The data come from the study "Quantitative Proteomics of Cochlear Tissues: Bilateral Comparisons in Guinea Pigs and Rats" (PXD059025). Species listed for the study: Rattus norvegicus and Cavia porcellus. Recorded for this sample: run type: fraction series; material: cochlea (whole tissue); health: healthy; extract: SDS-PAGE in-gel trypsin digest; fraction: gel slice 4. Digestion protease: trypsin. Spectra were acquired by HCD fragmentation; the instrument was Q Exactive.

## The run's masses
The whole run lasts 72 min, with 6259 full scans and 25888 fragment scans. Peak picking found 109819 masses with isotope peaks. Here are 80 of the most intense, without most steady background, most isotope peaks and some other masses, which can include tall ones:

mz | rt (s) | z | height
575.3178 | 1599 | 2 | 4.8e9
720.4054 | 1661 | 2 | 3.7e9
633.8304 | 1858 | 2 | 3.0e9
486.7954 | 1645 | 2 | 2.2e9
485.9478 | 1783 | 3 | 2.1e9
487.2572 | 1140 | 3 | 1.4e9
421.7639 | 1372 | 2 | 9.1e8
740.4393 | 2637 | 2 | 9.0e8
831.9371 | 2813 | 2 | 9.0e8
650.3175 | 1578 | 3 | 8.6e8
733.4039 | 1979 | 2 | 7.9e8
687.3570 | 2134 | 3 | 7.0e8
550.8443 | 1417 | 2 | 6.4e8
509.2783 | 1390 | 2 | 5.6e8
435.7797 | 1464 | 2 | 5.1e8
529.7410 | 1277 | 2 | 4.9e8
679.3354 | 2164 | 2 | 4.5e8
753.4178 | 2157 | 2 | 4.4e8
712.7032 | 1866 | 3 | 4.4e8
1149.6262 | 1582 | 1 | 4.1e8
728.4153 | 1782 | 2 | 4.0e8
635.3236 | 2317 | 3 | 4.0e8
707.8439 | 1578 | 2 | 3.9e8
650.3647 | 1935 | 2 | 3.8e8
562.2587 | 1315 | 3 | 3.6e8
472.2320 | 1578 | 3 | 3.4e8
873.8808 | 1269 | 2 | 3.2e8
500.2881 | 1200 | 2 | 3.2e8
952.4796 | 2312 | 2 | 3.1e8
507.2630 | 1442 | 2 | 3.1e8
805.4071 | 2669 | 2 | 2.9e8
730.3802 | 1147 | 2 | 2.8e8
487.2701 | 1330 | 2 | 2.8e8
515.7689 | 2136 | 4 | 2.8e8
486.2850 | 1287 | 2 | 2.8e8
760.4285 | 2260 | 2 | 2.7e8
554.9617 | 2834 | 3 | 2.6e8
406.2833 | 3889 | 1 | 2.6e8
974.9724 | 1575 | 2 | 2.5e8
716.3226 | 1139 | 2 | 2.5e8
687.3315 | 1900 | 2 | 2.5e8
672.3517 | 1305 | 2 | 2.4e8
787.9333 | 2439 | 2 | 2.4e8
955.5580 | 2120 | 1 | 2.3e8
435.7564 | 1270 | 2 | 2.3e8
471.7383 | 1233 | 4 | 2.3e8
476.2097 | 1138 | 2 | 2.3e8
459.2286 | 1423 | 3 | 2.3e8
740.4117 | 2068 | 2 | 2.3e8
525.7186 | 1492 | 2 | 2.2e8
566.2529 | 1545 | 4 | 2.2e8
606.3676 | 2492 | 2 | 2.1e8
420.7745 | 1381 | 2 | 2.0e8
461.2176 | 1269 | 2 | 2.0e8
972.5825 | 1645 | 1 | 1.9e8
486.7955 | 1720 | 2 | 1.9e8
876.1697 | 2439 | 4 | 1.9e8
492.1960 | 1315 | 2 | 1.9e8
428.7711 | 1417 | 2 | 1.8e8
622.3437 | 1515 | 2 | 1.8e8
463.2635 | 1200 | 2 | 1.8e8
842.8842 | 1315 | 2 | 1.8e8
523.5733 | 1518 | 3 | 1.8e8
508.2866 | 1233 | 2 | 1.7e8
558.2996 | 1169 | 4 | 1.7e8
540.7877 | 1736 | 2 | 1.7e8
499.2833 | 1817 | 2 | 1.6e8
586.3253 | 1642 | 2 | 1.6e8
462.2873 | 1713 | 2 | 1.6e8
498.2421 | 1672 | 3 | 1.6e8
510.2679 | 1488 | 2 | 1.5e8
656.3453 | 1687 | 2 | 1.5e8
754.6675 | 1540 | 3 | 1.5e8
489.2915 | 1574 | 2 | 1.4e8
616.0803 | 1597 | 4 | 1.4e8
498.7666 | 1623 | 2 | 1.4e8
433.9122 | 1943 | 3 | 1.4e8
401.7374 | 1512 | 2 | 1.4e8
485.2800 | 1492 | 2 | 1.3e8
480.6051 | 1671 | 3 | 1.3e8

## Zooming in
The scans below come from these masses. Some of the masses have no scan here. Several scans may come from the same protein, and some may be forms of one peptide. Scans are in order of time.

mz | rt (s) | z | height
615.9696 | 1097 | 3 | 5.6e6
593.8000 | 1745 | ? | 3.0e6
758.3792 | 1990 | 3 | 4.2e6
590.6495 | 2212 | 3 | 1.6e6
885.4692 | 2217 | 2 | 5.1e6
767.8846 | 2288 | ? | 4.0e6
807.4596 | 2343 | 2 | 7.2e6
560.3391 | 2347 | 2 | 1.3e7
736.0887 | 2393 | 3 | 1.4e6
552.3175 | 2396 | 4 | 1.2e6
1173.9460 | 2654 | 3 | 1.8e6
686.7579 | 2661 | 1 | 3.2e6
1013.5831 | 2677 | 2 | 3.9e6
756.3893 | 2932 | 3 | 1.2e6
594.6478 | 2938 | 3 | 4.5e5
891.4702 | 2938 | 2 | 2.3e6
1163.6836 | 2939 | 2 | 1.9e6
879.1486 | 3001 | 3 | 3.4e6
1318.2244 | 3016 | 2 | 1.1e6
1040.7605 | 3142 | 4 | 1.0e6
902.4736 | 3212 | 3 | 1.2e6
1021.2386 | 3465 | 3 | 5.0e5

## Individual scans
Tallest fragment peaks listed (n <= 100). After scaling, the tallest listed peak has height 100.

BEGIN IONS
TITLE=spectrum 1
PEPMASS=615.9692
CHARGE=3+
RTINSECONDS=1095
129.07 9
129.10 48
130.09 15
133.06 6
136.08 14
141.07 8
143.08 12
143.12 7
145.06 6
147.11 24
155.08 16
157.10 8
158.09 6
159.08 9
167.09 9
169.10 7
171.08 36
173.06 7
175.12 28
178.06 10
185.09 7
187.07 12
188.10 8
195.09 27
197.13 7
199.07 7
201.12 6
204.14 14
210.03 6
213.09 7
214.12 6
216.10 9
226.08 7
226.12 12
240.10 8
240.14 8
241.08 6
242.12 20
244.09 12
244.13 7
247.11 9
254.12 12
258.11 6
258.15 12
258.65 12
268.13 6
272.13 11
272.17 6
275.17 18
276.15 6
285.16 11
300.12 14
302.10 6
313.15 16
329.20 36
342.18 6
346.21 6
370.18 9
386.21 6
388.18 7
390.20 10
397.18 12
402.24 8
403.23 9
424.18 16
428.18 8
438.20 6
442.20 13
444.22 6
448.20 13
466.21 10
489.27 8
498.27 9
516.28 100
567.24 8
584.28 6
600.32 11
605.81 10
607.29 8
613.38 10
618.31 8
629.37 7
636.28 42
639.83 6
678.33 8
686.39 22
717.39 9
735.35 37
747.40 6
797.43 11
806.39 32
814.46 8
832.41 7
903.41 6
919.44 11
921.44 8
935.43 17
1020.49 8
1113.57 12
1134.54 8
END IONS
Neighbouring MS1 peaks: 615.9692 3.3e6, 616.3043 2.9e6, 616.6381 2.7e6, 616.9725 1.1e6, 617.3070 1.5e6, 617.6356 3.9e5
Fragment assignments: y1-H2O+ = 129.10, y1-NH3+ = 130.09, y1+ = 147.11, a2+ = 167.09, b2+ = 195.09, y2+ = 204.14, P[Oxidation]GA internal = 242.12, P[Oxidation]GT-H2O internal = 254.12, y3-NH3+ = 258.15, y6++ = 258.65, P[Oxidation]GP internal = 268.13, P[Oxidation]GT internal = 272.13, y3+ = 275.17, P[Oxidation]GE internal = 300.12, P[Oxidation]GAA internal = 313.15, y4+ = 346.21, P[Oxidation]GAAG internal = 370.18, y5-NH3+ = 386.21, PP[Oxidation]GE internal = 397.18, y5+ = 403.23, P[Oxidation]GEQ internal = 428.18, P[Oxidation]GPP[Oxidation]G internal = 438.20, P[Oxidation]GTP[Oxidation]G internal = 442.20, b5-H2O+ = 448.20, b5+ = 466.21, y6+ = 516.28, P[Oxidation]GPP[Oxidation]GE internal = 567.24, y13++ = 605.81, y7+ = 629.37, b7+ = 636.28, y8+ = 686.39, y9-NH3+ = 797.43, y9+ = 814.46, b10+ = 903.41, y12+ = 1113.57
First choice: GHP[Oxidation]GTP[Oxidation]GPP[Oxidation]GEQGLP[Oxidation]GAAGK
Confidence: 0.70
Alternatives: none in contention

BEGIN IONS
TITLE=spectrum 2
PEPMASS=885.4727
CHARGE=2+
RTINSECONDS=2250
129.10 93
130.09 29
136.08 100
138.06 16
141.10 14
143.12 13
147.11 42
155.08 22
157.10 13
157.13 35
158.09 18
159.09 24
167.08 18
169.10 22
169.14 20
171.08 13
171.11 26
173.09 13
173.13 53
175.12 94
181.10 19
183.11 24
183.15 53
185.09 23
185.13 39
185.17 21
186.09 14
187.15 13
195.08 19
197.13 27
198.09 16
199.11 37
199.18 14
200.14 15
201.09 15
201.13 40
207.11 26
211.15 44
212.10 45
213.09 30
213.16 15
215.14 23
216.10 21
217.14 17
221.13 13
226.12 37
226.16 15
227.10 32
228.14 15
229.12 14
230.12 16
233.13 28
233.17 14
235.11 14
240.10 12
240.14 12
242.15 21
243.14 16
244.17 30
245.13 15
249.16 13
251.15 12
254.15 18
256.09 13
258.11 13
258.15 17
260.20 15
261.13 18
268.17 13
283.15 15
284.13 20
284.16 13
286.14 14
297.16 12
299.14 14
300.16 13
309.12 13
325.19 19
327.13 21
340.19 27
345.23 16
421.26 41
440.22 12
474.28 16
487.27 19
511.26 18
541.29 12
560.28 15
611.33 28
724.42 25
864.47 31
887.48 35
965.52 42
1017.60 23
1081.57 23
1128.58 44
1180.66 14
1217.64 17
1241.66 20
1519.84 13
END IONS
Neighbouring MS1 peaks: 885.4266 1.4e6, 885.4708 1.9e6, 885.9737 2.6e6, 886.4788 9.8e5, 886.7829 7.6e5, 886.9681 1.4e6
Fragment assignments: Y immonium = 136.08, a2+ = 157.13, y1-NH3+ = 158.09, y1+ = 175.12, b2+ = 185.13, GSA-H2O internal = 198.09, GSA internal = 216.10, LEG internal = 300.16, y3+ = 421.26, b5-H2O+ = 440.22, b6-H2O+ = 511.26, y8+ = 864.47, y9+ = 965.52, y10+ = 1128.58, y11+ = 1241.66
First choice: ALEGSALYTGSALDFVR
Confidence: 0.90
Alternatives: none in contention

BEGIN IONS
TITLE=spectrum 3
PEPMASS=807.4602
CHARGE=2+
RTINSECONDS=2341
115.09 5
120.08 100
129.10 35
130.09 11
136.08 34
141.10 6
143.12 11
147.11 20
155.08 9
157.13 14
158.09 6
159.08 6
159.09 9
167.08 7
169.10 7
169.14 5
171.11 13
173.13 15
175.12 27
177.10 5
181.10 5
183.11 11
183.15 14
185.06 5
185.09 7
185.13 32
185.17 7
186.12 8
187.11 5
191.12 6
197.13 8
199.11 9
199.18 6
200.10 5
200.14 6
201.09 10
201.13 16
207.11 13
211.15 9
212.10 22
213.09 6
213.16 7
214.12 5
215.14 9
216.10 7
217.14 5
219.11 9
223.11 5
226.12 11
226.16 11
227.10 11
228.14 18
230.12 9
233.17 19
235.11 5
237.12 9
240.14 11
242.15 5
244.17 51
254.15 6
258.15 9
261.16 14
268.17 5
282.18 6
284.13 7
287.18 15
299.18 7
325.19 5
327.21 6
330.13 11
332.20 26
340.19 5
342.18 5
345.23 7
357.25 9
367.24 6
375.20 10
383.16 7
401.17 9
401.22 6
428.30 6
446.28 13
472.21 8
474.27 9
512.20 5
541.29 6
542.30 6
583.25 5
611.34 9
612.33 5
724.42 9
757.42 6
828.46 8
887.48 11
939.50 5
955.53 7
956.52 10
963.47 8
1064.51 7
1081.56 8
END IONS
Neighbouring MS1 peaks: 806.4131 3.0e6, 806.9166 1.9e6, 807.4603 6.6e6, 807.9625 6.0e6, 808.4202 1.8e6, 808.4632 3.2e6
Fragment assignments: F immonium = 120.08, y1-H2O+ = 129.10, y1-NH3+ = 130.09, y1+ = 147.11, a2+ = 157.13, b2+ = 185.13, y2-H2O+ = 226.16, y2+ = 244.17, ALP internal = 282.18, VQA internal = 299.18, LNV internal = 327.21, AEE internal = 330.13, b3+ = 332.20, NVQ internal = 342.18, y3+ = 357.25, FLN internal = 375.20, AAEE internal = 401.17, y4+ = 428.30, FLNV internal = 474.27, b5-NH3+ = 542.30, y7+ = 757.42, y8+ = 828.46, y9-NH3+ = 939.50, y9+ = 956.52
First choice: LAFLNVQAAEEALPK
Confidence: 0.99
Alternatives: none in contention

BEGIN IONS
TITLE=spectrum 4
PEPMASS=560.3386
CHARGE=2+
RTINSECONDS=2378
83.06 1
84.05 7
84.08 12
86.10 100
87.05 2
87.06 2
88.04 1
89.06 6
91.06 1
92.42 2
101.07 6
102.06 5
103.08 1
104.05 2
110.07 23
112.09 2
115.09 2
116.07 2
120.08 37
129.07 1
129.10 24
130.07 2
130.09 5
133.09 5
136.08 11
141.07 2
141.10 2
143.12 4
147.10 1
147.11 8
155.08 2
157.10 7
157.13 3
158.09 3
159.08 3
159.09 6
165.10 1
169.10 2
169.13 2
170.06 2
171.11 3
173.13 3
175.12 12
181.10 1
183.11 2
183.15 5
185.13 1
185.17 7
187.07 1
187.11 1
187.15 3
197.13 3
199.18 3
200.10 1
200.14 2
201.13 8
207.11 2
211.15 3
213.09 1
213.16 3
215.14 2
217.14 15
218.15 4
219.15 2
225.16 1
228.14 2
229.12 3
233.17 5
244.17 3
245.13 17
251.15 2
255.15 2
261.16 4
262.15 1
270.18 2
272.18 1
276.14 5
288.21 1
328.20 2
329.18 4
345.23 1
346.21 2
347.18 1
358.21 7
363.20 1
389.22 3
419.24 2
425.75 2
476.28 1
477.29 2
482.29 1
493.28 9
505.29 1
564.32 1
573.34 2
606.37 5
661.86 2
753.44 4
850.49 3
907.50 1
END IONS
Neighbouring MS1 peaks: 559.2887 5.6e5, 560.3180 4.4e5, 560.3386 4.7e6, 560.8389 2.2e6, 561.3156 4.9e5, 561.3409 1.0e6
Fragment assignments: Q-NH3 immonium = 84.05, K-NH3 immonium = 84.08, L/I immonium = 86.10, Q immonium = 101.07, F immonium = 120.08, a2+ = 129.10, y1-NH3+ = 130.09, y1+ = 147.11, b2+ = 157.10, IP-CO internal = 183.15, VI-CO internal = 185.17, QA internal = 200.10, y2-H2O+ = 200.14, y2-NH3+ = 201.13, IP internal = 211.15, VI internal = 213.16, PF-CO internal = 217.14, y2+ = 218.15, FI-CO internal = 233.17, PF internal = 245.13, FI internal = 261.16, b3+ = 270.18, FQ internal = 276.14, y3-H2O+ = 328.20, y3-NH3+ = 329.18, y3+ = 346.21, FQA internal = 347.18, IPF internal = 358.21, IFQ internal = 389.22, y7++ = 425.75, y8++ = 482.29, y4+ = 493.28, PFIF internal = 505.29, y5+ = 606.37, y6+ = 753.44, y7+ = 850.49
First choice: GVIPFIFQAK
Confidence: 0.99
Alternatives: none in contention

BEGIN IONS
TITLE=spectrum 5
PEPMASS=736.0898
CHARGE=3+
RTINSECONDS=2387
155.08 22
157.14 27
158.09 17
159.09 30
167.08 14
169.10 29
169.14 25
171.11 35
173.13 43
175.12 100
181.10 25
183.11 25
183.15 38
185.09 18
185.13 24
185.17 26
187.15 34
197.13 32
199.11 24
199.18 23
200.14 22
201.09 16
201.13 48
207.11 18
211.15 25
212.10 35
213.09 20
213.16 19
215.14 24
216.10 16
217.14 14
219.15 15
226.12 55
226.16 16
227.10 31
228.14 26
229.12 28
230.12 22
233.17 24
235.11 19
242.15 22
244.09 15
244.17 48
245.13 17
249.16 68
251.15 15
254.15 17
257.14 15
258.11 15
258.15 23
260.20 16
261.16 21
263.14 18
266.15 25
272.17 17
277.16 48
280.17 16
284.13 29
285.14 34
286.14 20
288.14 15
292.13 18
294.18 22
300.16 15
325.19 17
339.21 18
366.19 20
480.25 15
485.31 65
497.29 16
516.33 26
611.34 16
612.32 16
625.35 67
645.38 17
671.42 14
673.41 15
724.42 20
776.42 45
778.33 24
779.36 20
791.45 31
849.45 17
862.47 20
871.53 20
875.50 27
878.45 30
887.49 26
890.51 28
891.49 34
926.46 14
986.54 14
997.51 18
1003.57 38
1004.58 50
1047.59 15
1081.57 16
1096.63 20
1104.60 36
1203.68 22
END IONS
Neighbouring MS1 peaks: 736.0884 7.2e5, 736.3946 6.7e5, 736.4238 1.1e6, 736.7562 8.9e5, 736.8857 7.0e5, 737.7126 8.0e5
Fragment assignments: y1-NH3+ = 158.09, y1+ = 175.12, a2+ = 257.14, PPA internal = 266.15, b2+ = 285.14, LQP internal = 339.21, b3-H2O+ = 366.19, b4+ = 497.29, y4+ = 516.33, b5+ = 625.35, y5+ = 645.38, y6+ = 776.42, y14++ = 791.45, y7+ = 875.50, b8+ = 890.51, b9-NH3+ = 986.54, b9+ = 1003.57, y9+ = 1104.60, b11+ = 1203.68
First choice: HFVLQPPAIVTQVMEVNKR
Confidence: 0.99
Alternatives: none in contention

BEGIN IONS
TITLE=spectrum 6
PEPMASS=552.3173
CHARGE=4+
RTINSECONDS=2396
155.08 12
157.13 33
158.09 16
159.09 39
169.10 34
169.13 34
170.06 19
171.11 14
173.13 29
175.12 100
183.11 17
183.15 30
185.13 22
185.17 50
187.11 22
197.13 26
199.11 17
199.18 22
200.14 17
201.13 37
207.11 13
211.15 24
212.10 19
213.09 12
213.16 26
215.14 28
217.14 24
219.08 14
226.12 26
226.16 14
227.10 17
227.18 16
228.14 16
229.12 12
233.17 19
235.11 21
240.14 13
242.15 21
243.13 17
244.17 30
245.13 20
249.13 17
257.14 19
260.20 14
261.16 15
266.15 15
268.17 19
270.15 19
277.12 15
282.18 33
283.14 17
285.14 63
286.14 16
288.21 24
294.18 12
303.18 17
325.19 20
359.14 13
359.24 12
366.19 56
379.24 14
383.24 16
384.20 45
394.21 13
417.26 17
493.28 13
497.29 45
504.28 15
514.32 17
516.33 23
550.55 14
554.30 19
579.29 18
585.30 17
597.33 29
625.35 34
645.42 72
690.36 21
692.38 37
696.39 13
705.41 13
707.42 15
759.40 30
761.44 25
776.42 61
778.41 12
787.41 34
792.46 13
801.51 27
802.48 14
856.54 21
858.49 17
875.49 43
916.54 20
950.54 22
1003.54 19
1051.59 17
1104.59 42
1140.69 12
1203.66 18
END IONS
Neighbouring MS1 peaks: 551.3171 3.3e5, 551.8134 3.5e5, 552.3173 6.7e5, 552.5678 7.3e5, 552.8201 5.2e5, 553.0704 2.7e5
The same neutral mass as scan 5, in a different charge state and at about the same time. The peaks in common include that scan's b2+, b4+, b5+, y1+, y4+, y6+, y7+ and y9+.
Fragment assignments: y1-NH3+ = 158.09, y1+ = 175.12, a2+ = 257.14, PPA internal = 266.15, PAI internal = 282.18, b2+ = 285.14, b3-H2O+ = 366.19, b3+ = 384.20, QPPA internal = 394.21, y3+ = 417.26, b4+ = 497.29, y4+ = 516.33, b5+ = 625.35, y6+ = 776.42, y7+ = 875.49, y8+ = 1003.54, y9+ = 1104.59, y10+ = 1203.66
First choice: HFVLQPPAIVTQVMEVNKR
Confidence: 0.99
Alternatives: none in contention

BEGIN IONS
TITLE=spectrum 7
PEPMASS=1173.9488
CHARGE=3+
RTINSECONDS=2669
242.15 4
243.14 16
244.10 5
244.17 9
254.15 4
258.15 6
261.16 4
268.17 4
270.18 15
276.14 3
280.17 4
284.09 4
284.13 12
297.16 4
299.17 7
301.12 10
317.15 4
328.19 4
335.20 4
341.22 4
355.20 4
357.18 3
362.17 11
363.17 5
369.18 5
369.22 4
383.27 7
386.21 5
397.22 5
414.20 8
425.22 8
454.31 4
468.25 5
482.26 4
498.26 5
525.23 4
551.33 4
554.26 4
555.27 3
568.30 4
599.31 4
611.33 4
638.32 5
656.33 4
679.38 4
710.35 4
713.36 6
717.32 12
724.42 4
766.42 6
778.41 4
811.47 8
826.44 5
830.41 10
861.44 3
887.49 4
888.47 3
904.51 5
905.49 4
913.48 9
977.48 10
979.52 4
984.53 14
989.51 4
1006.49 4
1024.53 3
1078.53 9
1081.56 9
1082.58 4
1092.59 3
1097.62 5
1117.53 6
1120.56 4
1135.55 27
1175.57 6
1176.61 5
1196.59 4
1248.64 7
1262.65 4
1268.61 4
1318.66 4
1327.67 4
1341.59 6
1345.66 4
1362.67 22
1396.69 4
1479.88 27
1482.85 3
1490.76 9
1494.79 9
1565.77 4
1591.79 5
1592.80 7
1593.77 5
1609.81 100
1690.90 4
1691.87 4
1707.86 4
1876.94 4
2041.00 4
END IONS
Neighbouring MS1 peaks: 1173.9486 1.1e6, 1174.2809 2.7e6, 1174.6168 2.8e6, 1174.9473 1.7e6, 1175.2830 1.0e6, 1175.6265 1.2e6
Fragment assignments: b2+ = 243.14, y3+ = 335.20, y6++ = 357.18, y4+ = 498.26, y5+ = 599.31, b6-H2O+ = 638.32, b6+ = 656.33, y6+ = 713.36, y7+ = 826.44, b9-NH3+ = 979.52, y8+ = 989.51, y22++ = 1262.65, y11-NH3+ = 1345.66, y11+ = 1362.67, y12+ = 1490.76, y14+ = 1690.90, y16+ = 1876.94
First choice: LEIGQDLVQVSVAQYADTVKPEFYLNTYSTK
Confidence: 0.90
Alternatives: none in contention

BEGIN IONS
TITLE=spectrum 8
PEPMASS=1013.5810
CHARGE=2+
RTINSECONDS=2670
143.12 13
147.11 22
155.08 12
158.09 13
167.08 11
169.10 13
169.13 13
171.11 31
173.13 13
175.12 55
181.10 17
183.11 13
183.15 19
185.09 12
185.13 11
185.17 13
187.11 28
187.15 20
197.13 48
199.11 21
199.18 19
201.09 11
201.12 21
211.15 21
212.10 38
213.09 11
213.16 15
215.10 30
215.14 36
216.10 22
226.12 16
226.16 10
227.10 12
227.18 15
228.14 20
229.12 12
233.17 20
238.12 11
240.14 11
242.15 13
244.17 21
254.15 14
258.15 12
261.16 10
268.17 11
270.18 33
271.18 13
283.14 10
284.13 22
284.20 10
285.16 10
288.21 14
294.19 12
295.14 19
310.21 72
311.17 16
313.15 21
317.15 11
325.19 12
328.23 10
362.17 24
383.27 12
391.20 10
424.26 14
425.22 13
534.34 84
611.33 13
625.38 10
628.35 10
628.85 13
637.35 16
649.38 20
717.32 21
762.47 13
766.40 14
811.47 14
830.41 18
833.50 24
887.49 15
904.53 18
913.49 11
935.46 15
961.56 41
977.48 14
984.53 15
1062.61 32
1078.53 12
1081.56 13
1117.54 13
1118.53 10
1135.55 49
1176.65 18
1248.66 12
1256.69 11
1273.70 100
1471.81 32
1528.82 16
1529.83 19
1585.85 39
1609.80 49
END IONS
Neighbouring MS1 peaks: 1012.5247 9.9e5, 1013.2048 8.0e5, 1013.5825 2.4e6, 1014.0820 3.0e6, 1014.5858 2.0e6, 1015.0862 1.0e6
Fragment assignments: y1-NH3+ = 158.09, y1+ = 175.12, a2+ = 187.15, b2-H2O+ = 197.13, GGP internal = 212.10, b2+ = 215.14, LGG internal = 228.14, y2-NH3+ = 271.18, LLG internal = 284.20, y2+ = 288.21, TPN-H2O internal = 295.14, b3-H2O+ = 310.21, TPN internal = 313.15, LGGP internal = 325.19, b3+ = 328.23, DFV internal = 362.17, y4+ = 534.34, y12-H2O++ = 628.35, y12-NH3++ = 628.85, y12++ = 637.35, y5+ = 649.38, y7+ = 833.50, y8+ = 904.53, y9+ = 961.56, y10+ = 1062.61, y11+ = 1176.65, y12+ = 1273.70, y14+ = 1471.81, y15+ = 1528.82, y15+ isotope = 1529.83, y16+ = 1585.85
First choice: LTLLGGPTPNTGAALDFVLR
Confidence: 0.99
Alternatives: none in contention

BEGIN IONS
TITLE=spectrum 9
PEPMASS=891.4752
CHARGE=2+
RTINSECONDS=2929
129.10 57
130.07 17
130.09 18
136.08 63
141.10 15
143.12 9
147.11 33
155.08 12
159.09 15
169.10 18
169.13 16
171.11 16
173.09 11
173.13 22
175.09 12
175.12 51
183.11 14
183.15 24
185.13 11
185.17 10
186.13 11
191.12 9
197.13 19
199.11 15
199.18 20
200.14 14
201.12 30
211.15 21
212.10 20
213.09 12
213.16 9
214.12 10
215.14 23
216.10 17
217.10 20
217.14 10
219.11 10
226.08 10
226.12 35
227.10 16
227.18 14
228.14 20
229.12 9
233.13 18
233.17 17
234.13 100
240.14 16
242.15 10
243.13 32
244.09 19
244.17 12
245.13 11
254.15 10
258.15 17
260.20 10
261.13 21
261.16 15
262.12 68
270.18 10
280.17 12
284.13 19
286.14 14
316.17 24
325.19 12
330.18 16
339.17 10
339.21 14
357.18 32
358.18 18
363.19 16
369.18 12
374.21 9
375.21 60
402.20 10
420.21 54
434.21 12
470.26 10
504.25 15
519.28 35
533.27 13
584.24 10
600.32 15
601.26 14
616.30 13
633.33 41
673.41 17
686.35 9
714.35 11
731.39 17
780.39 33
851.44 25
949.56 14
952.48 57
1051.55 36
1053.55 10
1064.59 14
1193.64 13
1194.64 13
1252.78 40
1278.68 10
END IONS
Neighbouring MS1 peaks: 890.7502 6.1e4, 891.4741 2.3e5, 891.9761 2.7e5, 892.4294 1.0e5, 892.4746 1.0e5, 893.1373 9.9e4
Fragment assignments: y1-H2O+ = 129.10, y1-NH3+ = 130.09, y1+ = 147.11, a2+ = 234.13, y2-H2O+ = 258.15, b2+ = 262.12, LEN-H2O internal = 339.17, LEN internal = 357.18, b3-NH3+ = 358.18, y3+ = 363.19, b3+ = 375.21, y4-H2O+ = 402.20, y4+ = 420.21, TAFN internal = 434.21, LENL internal = 470.26, b4+ = 504.25, y5+ = 519.28, b5-NH3+ = 601.26, y6-NH3+ = 616.30, y6+ = 633.33, b6-NH3+ = 714.35, y7+ = 780.39, y8+ = 851.44, y9+ = 952.48, y10+ = 1051.55, y12+ = 1278.68
First choice: NFLENLVTAFNVGSEK
Confidence: 0.90
Alternatives: none in contention

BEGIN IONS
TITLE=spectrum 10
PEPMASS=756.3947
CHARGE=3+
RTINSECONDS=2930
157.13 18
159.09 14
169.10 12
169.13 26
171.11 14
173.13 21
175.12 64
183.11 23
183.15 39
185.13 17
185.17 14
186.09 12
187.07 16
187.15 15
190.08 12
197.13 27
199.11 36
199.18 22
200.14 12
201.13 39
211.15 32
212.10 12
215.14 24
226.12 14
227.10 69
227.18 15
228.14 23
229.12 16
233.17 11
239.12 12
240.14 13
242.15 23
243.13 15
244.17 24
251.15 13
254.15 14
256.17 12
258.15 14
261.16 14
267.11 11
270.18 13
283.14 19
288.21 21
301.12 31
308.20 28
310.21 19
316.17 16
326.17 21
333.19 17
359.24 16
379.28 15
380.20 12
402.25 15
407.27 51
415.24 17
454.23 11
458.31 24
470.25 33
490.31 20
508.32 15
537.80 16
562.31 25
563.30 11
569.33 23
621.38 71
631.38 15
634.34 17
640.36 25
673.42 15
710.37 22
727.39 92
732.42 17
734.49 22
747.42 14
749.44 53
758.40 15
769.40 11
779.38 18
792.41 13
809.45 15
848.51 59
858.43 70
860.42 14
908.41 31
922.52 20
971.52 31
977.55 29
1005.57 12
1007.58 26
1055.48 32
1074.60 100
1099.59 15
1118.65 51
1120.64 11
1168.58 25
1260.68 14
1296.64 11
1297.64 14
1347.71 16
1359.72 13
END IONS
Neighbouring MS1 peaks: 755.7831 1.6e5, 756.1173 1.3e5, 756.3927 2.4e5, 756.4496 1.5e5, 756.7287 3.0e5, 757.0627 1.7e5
Fragment assignments: y1+ = 175.12, SAV-H2O internal = 240.14, SAV internal = 258.15, b3+ = 301.12, y3-NH3+ = 316.17, y3+ = 333.19, ELH internal = 380.20, y4+ = 470.25, y5+ = 569.33, y6+ = 640.36, y7-NH3+ = 710.37, y7+ = 727.39, b7+ = 779.38, y8+ = 858.43, b8+ = 908.41, y9+ = 971.52, b9+ = 1055.48, y10+ = 1099.59, b10+ = 1168.58, b11+ = 1296.64, b11+ isotope = 1297.64, y12+ = 1359.72
First choice: N[Deamidated]GQVELHEFLQLMSAVHTGR
Confidence: 0.98
Alternatives: none in contention

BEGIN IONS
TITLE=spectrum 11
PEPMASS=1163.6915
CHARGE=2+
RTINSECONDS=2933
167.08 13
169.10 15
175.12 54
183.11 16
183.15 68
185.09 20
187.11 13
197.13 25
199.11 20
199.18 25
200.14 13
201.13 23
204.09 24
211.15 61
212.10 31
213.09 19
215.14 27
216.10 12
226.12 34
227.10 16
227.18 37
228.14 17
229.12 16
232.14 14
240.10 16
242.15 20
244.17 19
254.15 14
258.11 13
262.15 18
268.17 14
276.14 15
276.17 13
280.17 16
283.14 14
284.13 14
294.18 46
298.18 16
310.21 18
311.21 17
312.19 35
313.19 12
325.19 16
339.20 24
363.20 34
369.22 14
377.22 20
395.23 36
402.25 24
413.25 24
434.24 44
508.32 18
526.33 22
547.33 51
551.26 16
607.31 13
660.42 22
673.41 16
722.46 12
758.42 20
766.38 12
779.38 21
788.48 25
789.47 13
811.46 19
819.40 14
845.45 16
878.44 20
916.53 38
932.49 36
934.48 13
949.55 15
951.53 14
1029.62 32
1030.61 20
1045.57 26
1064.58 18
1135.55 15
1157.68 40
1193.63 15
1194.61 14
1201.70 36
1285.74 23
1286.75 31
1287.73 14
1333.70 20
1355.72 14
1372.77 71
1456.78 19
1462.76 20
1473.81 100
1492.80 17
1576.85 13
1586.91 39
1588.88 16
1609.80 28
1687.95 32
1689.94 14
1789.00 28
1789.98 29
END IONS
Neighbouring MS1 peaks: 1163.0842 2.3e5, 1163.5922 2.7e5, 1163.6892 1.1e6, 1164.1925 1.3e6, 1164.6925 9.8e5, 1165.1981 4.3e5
Fragment assignments: y1+ = 175.12, a2+ = 199.18, b2+ = 227.18, y2+ = 276.17, LTP-H2O internal = 294.18, b3-H2O+ = 310.21, LTP internal = 312.19, y3+ = 363.20, TPIT internal = 413.25, y4+ = 434.24, PITTL internal = 526.33, y5+ = 547.33, y6+ = 660.42, b7-H2O+ = 722.46, y7+ = 788.48, y8+ = 916.53, y17++ = 951.53, y9+ = 1029.62, y10+ = 1157.68, y11+ = 1285.74, y11+ isotope = 1286.75, y12+ = 1372.77, y13-NH3+ = 1456.78, y13+ = 1473.81, y14+ = 1586.91, y15+ = 1687.95, y16+ = 1789.00
First choice: LLTPITTLTSQQIQQILASTR
Confidence: 0.99
Alternatives: none in contention

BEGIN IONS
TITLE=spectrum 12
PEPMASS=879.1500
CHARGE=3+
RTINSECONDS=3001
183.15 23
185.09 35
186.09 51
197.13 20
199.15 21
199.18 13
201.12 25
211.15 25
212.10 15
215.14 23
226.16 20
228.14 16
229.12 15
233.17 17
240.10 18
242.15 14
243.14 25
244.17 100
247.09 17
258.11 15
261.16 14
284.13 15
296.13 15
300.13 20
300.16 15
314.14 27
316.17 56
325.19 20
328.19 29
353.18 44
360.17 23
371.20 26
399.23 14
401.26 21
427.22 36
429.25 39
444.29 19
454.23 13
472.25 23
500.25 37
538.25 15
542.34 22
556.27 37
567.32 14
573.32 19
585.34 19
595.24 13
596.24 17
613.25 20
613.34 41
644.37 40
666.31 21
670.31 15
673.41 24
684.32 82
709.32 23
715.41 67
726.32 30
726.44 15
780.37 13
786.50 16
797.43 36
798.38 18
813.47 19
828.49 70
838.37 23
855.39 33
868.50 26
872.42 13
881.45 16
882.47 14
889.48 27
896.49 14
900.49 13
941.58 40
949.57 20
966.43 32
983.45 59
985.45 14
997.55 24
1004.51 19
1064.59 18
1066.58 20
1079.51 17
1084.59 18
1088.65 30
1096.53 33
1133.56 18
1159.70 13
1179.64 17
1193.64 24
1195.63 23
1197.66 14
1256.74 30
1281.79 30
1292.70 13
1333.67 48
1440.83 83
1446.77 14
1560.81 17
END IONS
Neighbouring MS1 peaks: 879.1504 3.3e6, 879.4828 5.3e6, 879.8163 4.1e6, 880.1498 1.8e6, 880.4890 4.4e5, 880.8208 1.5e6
Fragment assignments: b2+ = 186.09, y2-H2O+ = 226.16, y2+ = 244.17, PSE-H2O internal = 296.13, b3+ = 300.13, PSE internal = 314.14, PAF internal = 316.17, PSPA internal = 353.18, LEQ internal = 371.20, PSEL internal = 427.22, PAFI internal = 429.25, y4+ = 444.29, PSPAF internal = 500.25, PSELE internal = 556.27, y5+ = 573.32, b6-H2O+ = 595.24, b6-NH3+ = 596.24, PSPAFI internal = 613.34, y6+ = 644.37, b7-NH3+ = 709.32, y7+ = 715.41, y8+ = 828.49, b8-NH3+ = 838.37, b8+ = 855.39, y9+ = 941.58, b9-NH3+ = 966.43, b9+ = 983.45, b10-NH3+ = 1079.51, y10+ = 1088.65, b10+ = 1096.53, y11+ = 1159.70, b11+ = 1195.63, y12+ = 1256.74, y14+ = 1440.83
First choice: NANPSELEQIVPSPAFILAAESLPK
Confidence: 0.99
Alternatives: none in contention

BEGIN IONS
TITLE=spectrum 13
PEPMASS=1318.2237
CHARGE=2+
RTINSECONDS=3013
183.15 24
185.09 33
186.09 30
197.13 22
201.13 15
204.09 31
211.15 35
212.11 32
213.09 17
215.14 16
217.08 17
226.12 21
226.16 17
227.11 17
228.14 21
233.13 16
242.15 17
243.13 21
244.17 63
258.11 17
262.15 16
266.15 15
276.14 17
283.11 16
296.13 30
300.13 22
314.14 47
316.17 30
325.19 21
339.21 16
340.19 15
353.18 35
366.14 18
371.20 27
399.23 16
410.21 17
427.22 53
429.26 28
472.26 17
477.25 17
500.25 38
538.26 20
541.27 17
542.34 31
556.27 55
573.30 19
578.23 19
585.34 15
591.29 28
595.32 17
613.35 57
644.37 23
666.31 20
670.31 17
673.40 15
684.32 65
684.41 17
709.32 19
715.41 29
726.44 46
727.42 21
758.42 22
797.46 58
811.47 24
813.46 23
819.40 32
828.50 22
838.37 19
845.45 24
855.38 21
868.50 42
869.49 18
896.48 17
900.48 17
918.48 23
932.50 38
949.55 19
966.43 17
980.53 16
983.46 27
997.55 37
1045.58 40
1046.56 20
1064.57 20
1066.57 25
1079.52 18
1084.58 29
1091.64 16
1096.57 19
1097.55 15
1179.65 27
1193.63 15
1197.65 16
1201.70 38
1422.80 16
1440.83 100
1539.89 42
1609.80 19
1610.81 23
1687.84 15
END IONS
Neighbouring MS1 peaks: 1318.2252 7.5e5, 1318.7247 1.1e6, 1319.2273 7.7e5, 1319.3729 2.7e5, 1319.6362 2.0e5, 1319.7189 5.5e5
Same neutral mass as scan 12, in a different charge state and at about the same time. Shared peaks include that scan's b3+, b8+, b9+, y2+, y6+, y7+, y8+ and y14+.
Fragment assignments: b2+ = 186.09, y2-H2O+ = 226.16, y2+ = 244.17, b3-NH3+ = 283.11, b3+ = 300.13, y6+ = 644.37, b7-NH3+ = 709.32, y7+ = 715.41, y8-NH3+ = 811.47, y8+ = 828.50, b8-NH3+ = 838.37, b8+ = 855.38, b9-NH3+ = 966.43, b9+ = 983.46, b10-NH3+ = 1079.52, y14-H2O+ = 1422.80, y14+ = 1440.83, y15+ = 1539.89
First choice: NANPSELEQIVPSPAFILAAESLPK
Confidence: 0.90
Alternatives: none in contention

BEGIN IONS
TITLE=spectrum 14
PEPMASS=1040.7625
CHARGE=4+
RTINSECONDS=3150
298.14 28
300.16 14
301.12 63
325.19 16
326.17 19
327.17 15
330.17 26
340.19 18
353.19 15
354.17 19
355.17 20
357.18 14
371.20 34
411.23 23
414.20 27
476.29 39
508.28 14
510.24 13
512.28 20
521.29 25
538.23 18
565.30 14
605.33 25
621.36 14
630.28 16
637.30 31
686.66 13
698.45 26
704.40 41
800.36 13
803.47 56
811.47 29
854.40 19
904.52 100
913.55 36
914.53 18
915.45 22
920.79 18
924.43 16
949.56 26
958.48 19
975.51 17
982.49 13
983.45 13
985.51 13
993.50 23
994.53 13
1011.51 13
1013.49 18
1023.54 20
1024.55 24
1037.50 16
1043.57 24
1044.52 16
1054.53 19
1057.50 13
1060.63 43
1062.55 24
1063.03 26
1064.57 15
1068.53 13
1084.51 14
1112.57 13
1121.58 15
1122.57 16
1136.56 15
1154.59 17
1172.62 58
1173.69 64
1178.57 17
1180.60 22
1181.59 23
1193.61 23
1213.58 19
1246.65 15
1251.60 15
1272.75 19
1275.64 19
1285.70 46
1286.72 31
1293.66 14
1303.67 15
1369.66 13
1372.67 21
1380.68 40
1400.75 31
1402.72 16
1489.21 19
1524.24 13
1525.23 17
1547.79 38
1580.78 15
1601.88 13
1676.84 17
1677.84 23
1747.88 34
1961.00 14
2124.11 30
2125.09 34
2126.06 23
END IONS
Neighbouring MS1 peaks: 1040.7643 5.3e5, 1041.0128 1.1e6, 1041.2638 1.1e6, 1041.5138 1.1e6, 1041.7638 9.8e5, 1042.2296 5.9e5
Fragment assignments: ADL internal = 300.16, b3+ = 301.12, LSE internal = 330.17, ELQ-H2O internal = 353.19, ELQ internal = 371.20, b4+ = 414.20, y4+ = 476.29, y9-H2O++ = 512.28, y9++ = 521.29, PDSTH internal = 538.23, y5+ = 605.33, b6+ = 630.28, y6+ = 704.40, y7+ = 803.47, b8-NH3+ = 854.40, y8+ = 904.52, y16-NH3++ = 915.45, y24+++ = 920.79, b9-NH3+ = 983.45, y9-NH3+ = 1024.55, y18++ = 1062.55, y10-H2O+ = 1154.59, y10+ = 1172.62, y20++ = 1180.60, y11+ = 1285.70, y24++ = 1380.68, y12+ = 1400.75, y27++ = 1524.24, y13+ = 1547.79, y28++ = 1580.78, y14+ = 1676.84, y14+ isotope = 1677.84, y15+ = 1747.88, y17+ = 1961.00
First choice: NADLSELQEIASEPDSTHVYNVAEFDLMHTVVESLTR
Confidence: 0.99
Alternatives: none in contention

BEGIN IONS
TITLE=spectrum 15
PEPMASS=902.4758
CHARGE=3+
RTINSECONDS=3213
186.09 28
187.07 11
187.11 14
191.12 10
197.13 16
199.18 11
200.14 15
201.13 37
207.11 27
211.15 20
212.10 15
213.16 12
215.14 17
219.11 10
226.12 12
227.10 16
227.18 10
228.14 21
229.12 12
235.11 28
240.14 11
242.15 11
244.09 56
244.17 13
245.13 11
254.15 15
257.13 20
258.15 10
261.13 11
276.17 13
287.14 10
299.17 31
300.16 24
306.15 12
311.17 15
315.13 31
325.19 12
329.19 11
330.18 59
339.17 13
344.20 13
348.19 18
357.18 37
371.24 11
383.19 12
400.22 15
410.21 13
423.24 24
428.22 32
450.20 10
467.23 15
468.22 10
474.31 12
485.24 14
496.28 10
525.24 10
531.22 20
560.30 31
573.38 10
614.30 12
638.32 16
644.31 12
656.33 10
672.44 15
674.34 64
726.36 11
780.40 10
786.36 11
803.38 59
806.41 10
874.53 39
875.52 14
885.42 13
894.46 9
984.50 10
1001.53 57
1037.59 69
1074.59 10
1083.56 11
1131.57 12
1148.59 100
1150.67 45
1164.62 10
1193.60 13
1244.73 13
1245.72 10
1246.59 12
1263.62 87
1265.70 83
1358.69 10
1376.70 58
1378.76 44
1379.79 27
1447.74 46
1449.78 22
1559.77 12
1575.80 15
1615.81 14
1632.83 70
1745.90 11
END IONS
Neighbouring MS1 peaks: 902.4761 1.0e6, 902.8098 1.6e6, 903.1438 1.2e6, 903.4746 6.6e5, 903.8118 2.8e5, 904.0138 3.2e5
Fragment assignments: AGG internal = 186.09, b2+ = 201.13, GGE internal = 244.09, GQA internal = 257.13, y2+ = 276.17, LAN internal = 299.17, GEL internal = 300.16, SFA internal = 306.15, AGGE internal = 315.13, b3-H2O+ = 330.18, b3+ = 348.19, GGEL internal = 357.18, y3+ = 423.24, ELAN internal = 428.22, y4+ = 560.30, b7-H2O+ = 644.31, y5-H2O+ = 656.33, y5+ = 674.34, y6-NH3+ = 786.36, y7-NH3+ = 885.42, y8-NH3+ = 984.50, y8+ = 1001.53, y9-NH3+ = 1131.57, y9+ = 1148.59, y10-NH3+ = 1246.59, y10+ = 1263.62, y11-H2O+ = 1358.69, y11+ = 1376.70, y12+ = 1447.74, y13+ = 1575.80, y14-NH3+ = 1615.81, y14+ = 1632.83, y15+ = 1745.90
First choice: LSFAGGELANIGQALDFVVENHFTR
Confidence: 0.99
Alternatives: none in contention

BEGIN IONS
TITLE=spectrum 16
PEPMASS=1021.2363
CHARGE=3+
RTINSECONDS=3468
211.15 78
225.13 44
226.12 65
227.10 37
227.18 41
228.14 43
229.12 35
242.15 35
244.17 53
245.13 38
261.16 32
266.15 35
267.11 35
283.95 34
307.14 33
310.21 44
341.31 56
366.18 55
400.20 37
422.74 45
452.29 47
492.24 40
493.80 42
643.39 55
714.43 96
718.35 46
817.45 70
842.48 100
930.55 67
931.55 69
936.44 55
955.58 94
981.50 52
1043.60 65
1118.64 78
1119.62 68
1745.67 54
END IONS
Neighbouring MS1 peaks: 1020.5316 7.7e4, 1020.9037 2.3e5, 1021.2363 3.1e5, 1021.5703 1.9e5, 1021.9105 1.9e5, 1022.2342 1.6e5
Fragment assignments: AGP internal = 226.12, b2+ = 267.11, b3+ = 366.18, PQLL internal = 452.29, y6+ = 643.39, y7+ = 714.43, b7+ = 817.45, y8+ = 842.48, b8+ = 930.55, b8+ isotope = 931.55, y9+ = 955.58, b9+ = 1043.60, y10+ = 1118.64
First choice: EHVPQLLLLLMAGPSEDVYLQAANALVR isolated at M+1
Confidence: 0.90
Alternatives: none in contention

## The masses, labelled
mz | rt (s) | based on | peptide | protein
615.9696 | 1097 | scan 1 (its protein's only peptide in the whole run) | GHP[Oxidation]GTP[Oxidation]GPP[Oxidation]GEQGLP[Oxidation]GAAGK (uncertain) | Col11a1, if the peptide is right (rests on one peptide)
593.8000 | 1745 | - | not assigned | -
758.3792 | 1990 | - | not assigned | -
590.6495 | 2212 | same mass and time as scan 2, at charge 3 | ALEGSALYTGSALDFVR | Col6a3
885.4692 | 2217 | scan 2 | ALEGSALYTGSALDFVR | Col6a3
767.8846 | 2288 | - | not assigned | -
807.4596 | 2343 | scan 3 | LAFLNVQAAEEALPK | Gpd2
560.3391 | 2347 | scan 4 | GVIPFIFQAK | Col6a3
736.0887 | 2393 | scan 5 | HFVLQPPAIVTQVMEVNKR | Col6a3
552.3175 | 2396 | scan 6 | HFVLQPPAIVTQVMEVNKR | Col6a3
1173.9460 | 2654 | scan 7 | LEIGQDLVQVSVAQYADTVKPEFYLNTYSTK | Col6a3
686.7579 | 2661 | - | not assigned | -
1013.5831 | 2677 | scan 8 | LTLLGGPTPNTGAALDFVLR | Col6a3
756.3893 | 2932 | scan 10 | N[Deamidated]GQVELHEFLQLMSAVHTGR | Gpd2
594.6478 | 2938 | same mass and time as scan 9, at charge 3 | NFLENLVTAFNVGSEK | Col14a1
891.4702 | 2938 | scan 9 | NFLENLVTAFNVGSEK | Col14a1
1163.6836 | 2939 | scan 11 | LLTPITTLTSQQIQQILASTR | Col6a3
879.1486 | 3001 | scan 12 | NANPSELEQIVPSPAFILAAESLPK | Col6a3
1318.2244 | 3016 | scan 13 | NANPSELEQIVPSPAFILAAESLPK | Col6a3
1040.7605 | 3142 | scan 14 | NADLSELQEIASEPDSTHVYNVAEFDLMHTVVESLTR | Col14a1
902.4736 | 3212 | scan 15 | LSFAGGELANIGQALDFVVENHFTR | Col6a3
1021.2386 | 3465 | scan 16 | EHVPQLLLLLMAGPSEDVYLQAANALVR isolated at M+1 | Col6a3

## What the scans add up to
- Scans 2, 4, 5, 6, 7, 8, 11, 12, 13, 15 and 16: 9 peptides of Collagen alpha-3(VI) chain (Col6a3, A0A8I6AHL9). These scans cover residues 312-336, 426-444, 475-505, 517-533, 741-768, 967-1001, 1096-1115 and 1402-1422 of its 3316 residues.
- Scans 3 and 10: 2 peptides of Glycerol-3-phosphate dehydrogenase, mitochondrial (Gpd2, P35571). These scans cover residues 558-572 and 676-695 of its 727 residues.
- Scans 9 and 14: 2 peptides of Collagen alpha-1(XIV) chain (Col14a1, A6HRH1). These scans cover residues 180-195 and 297-333 of its 1794 residues.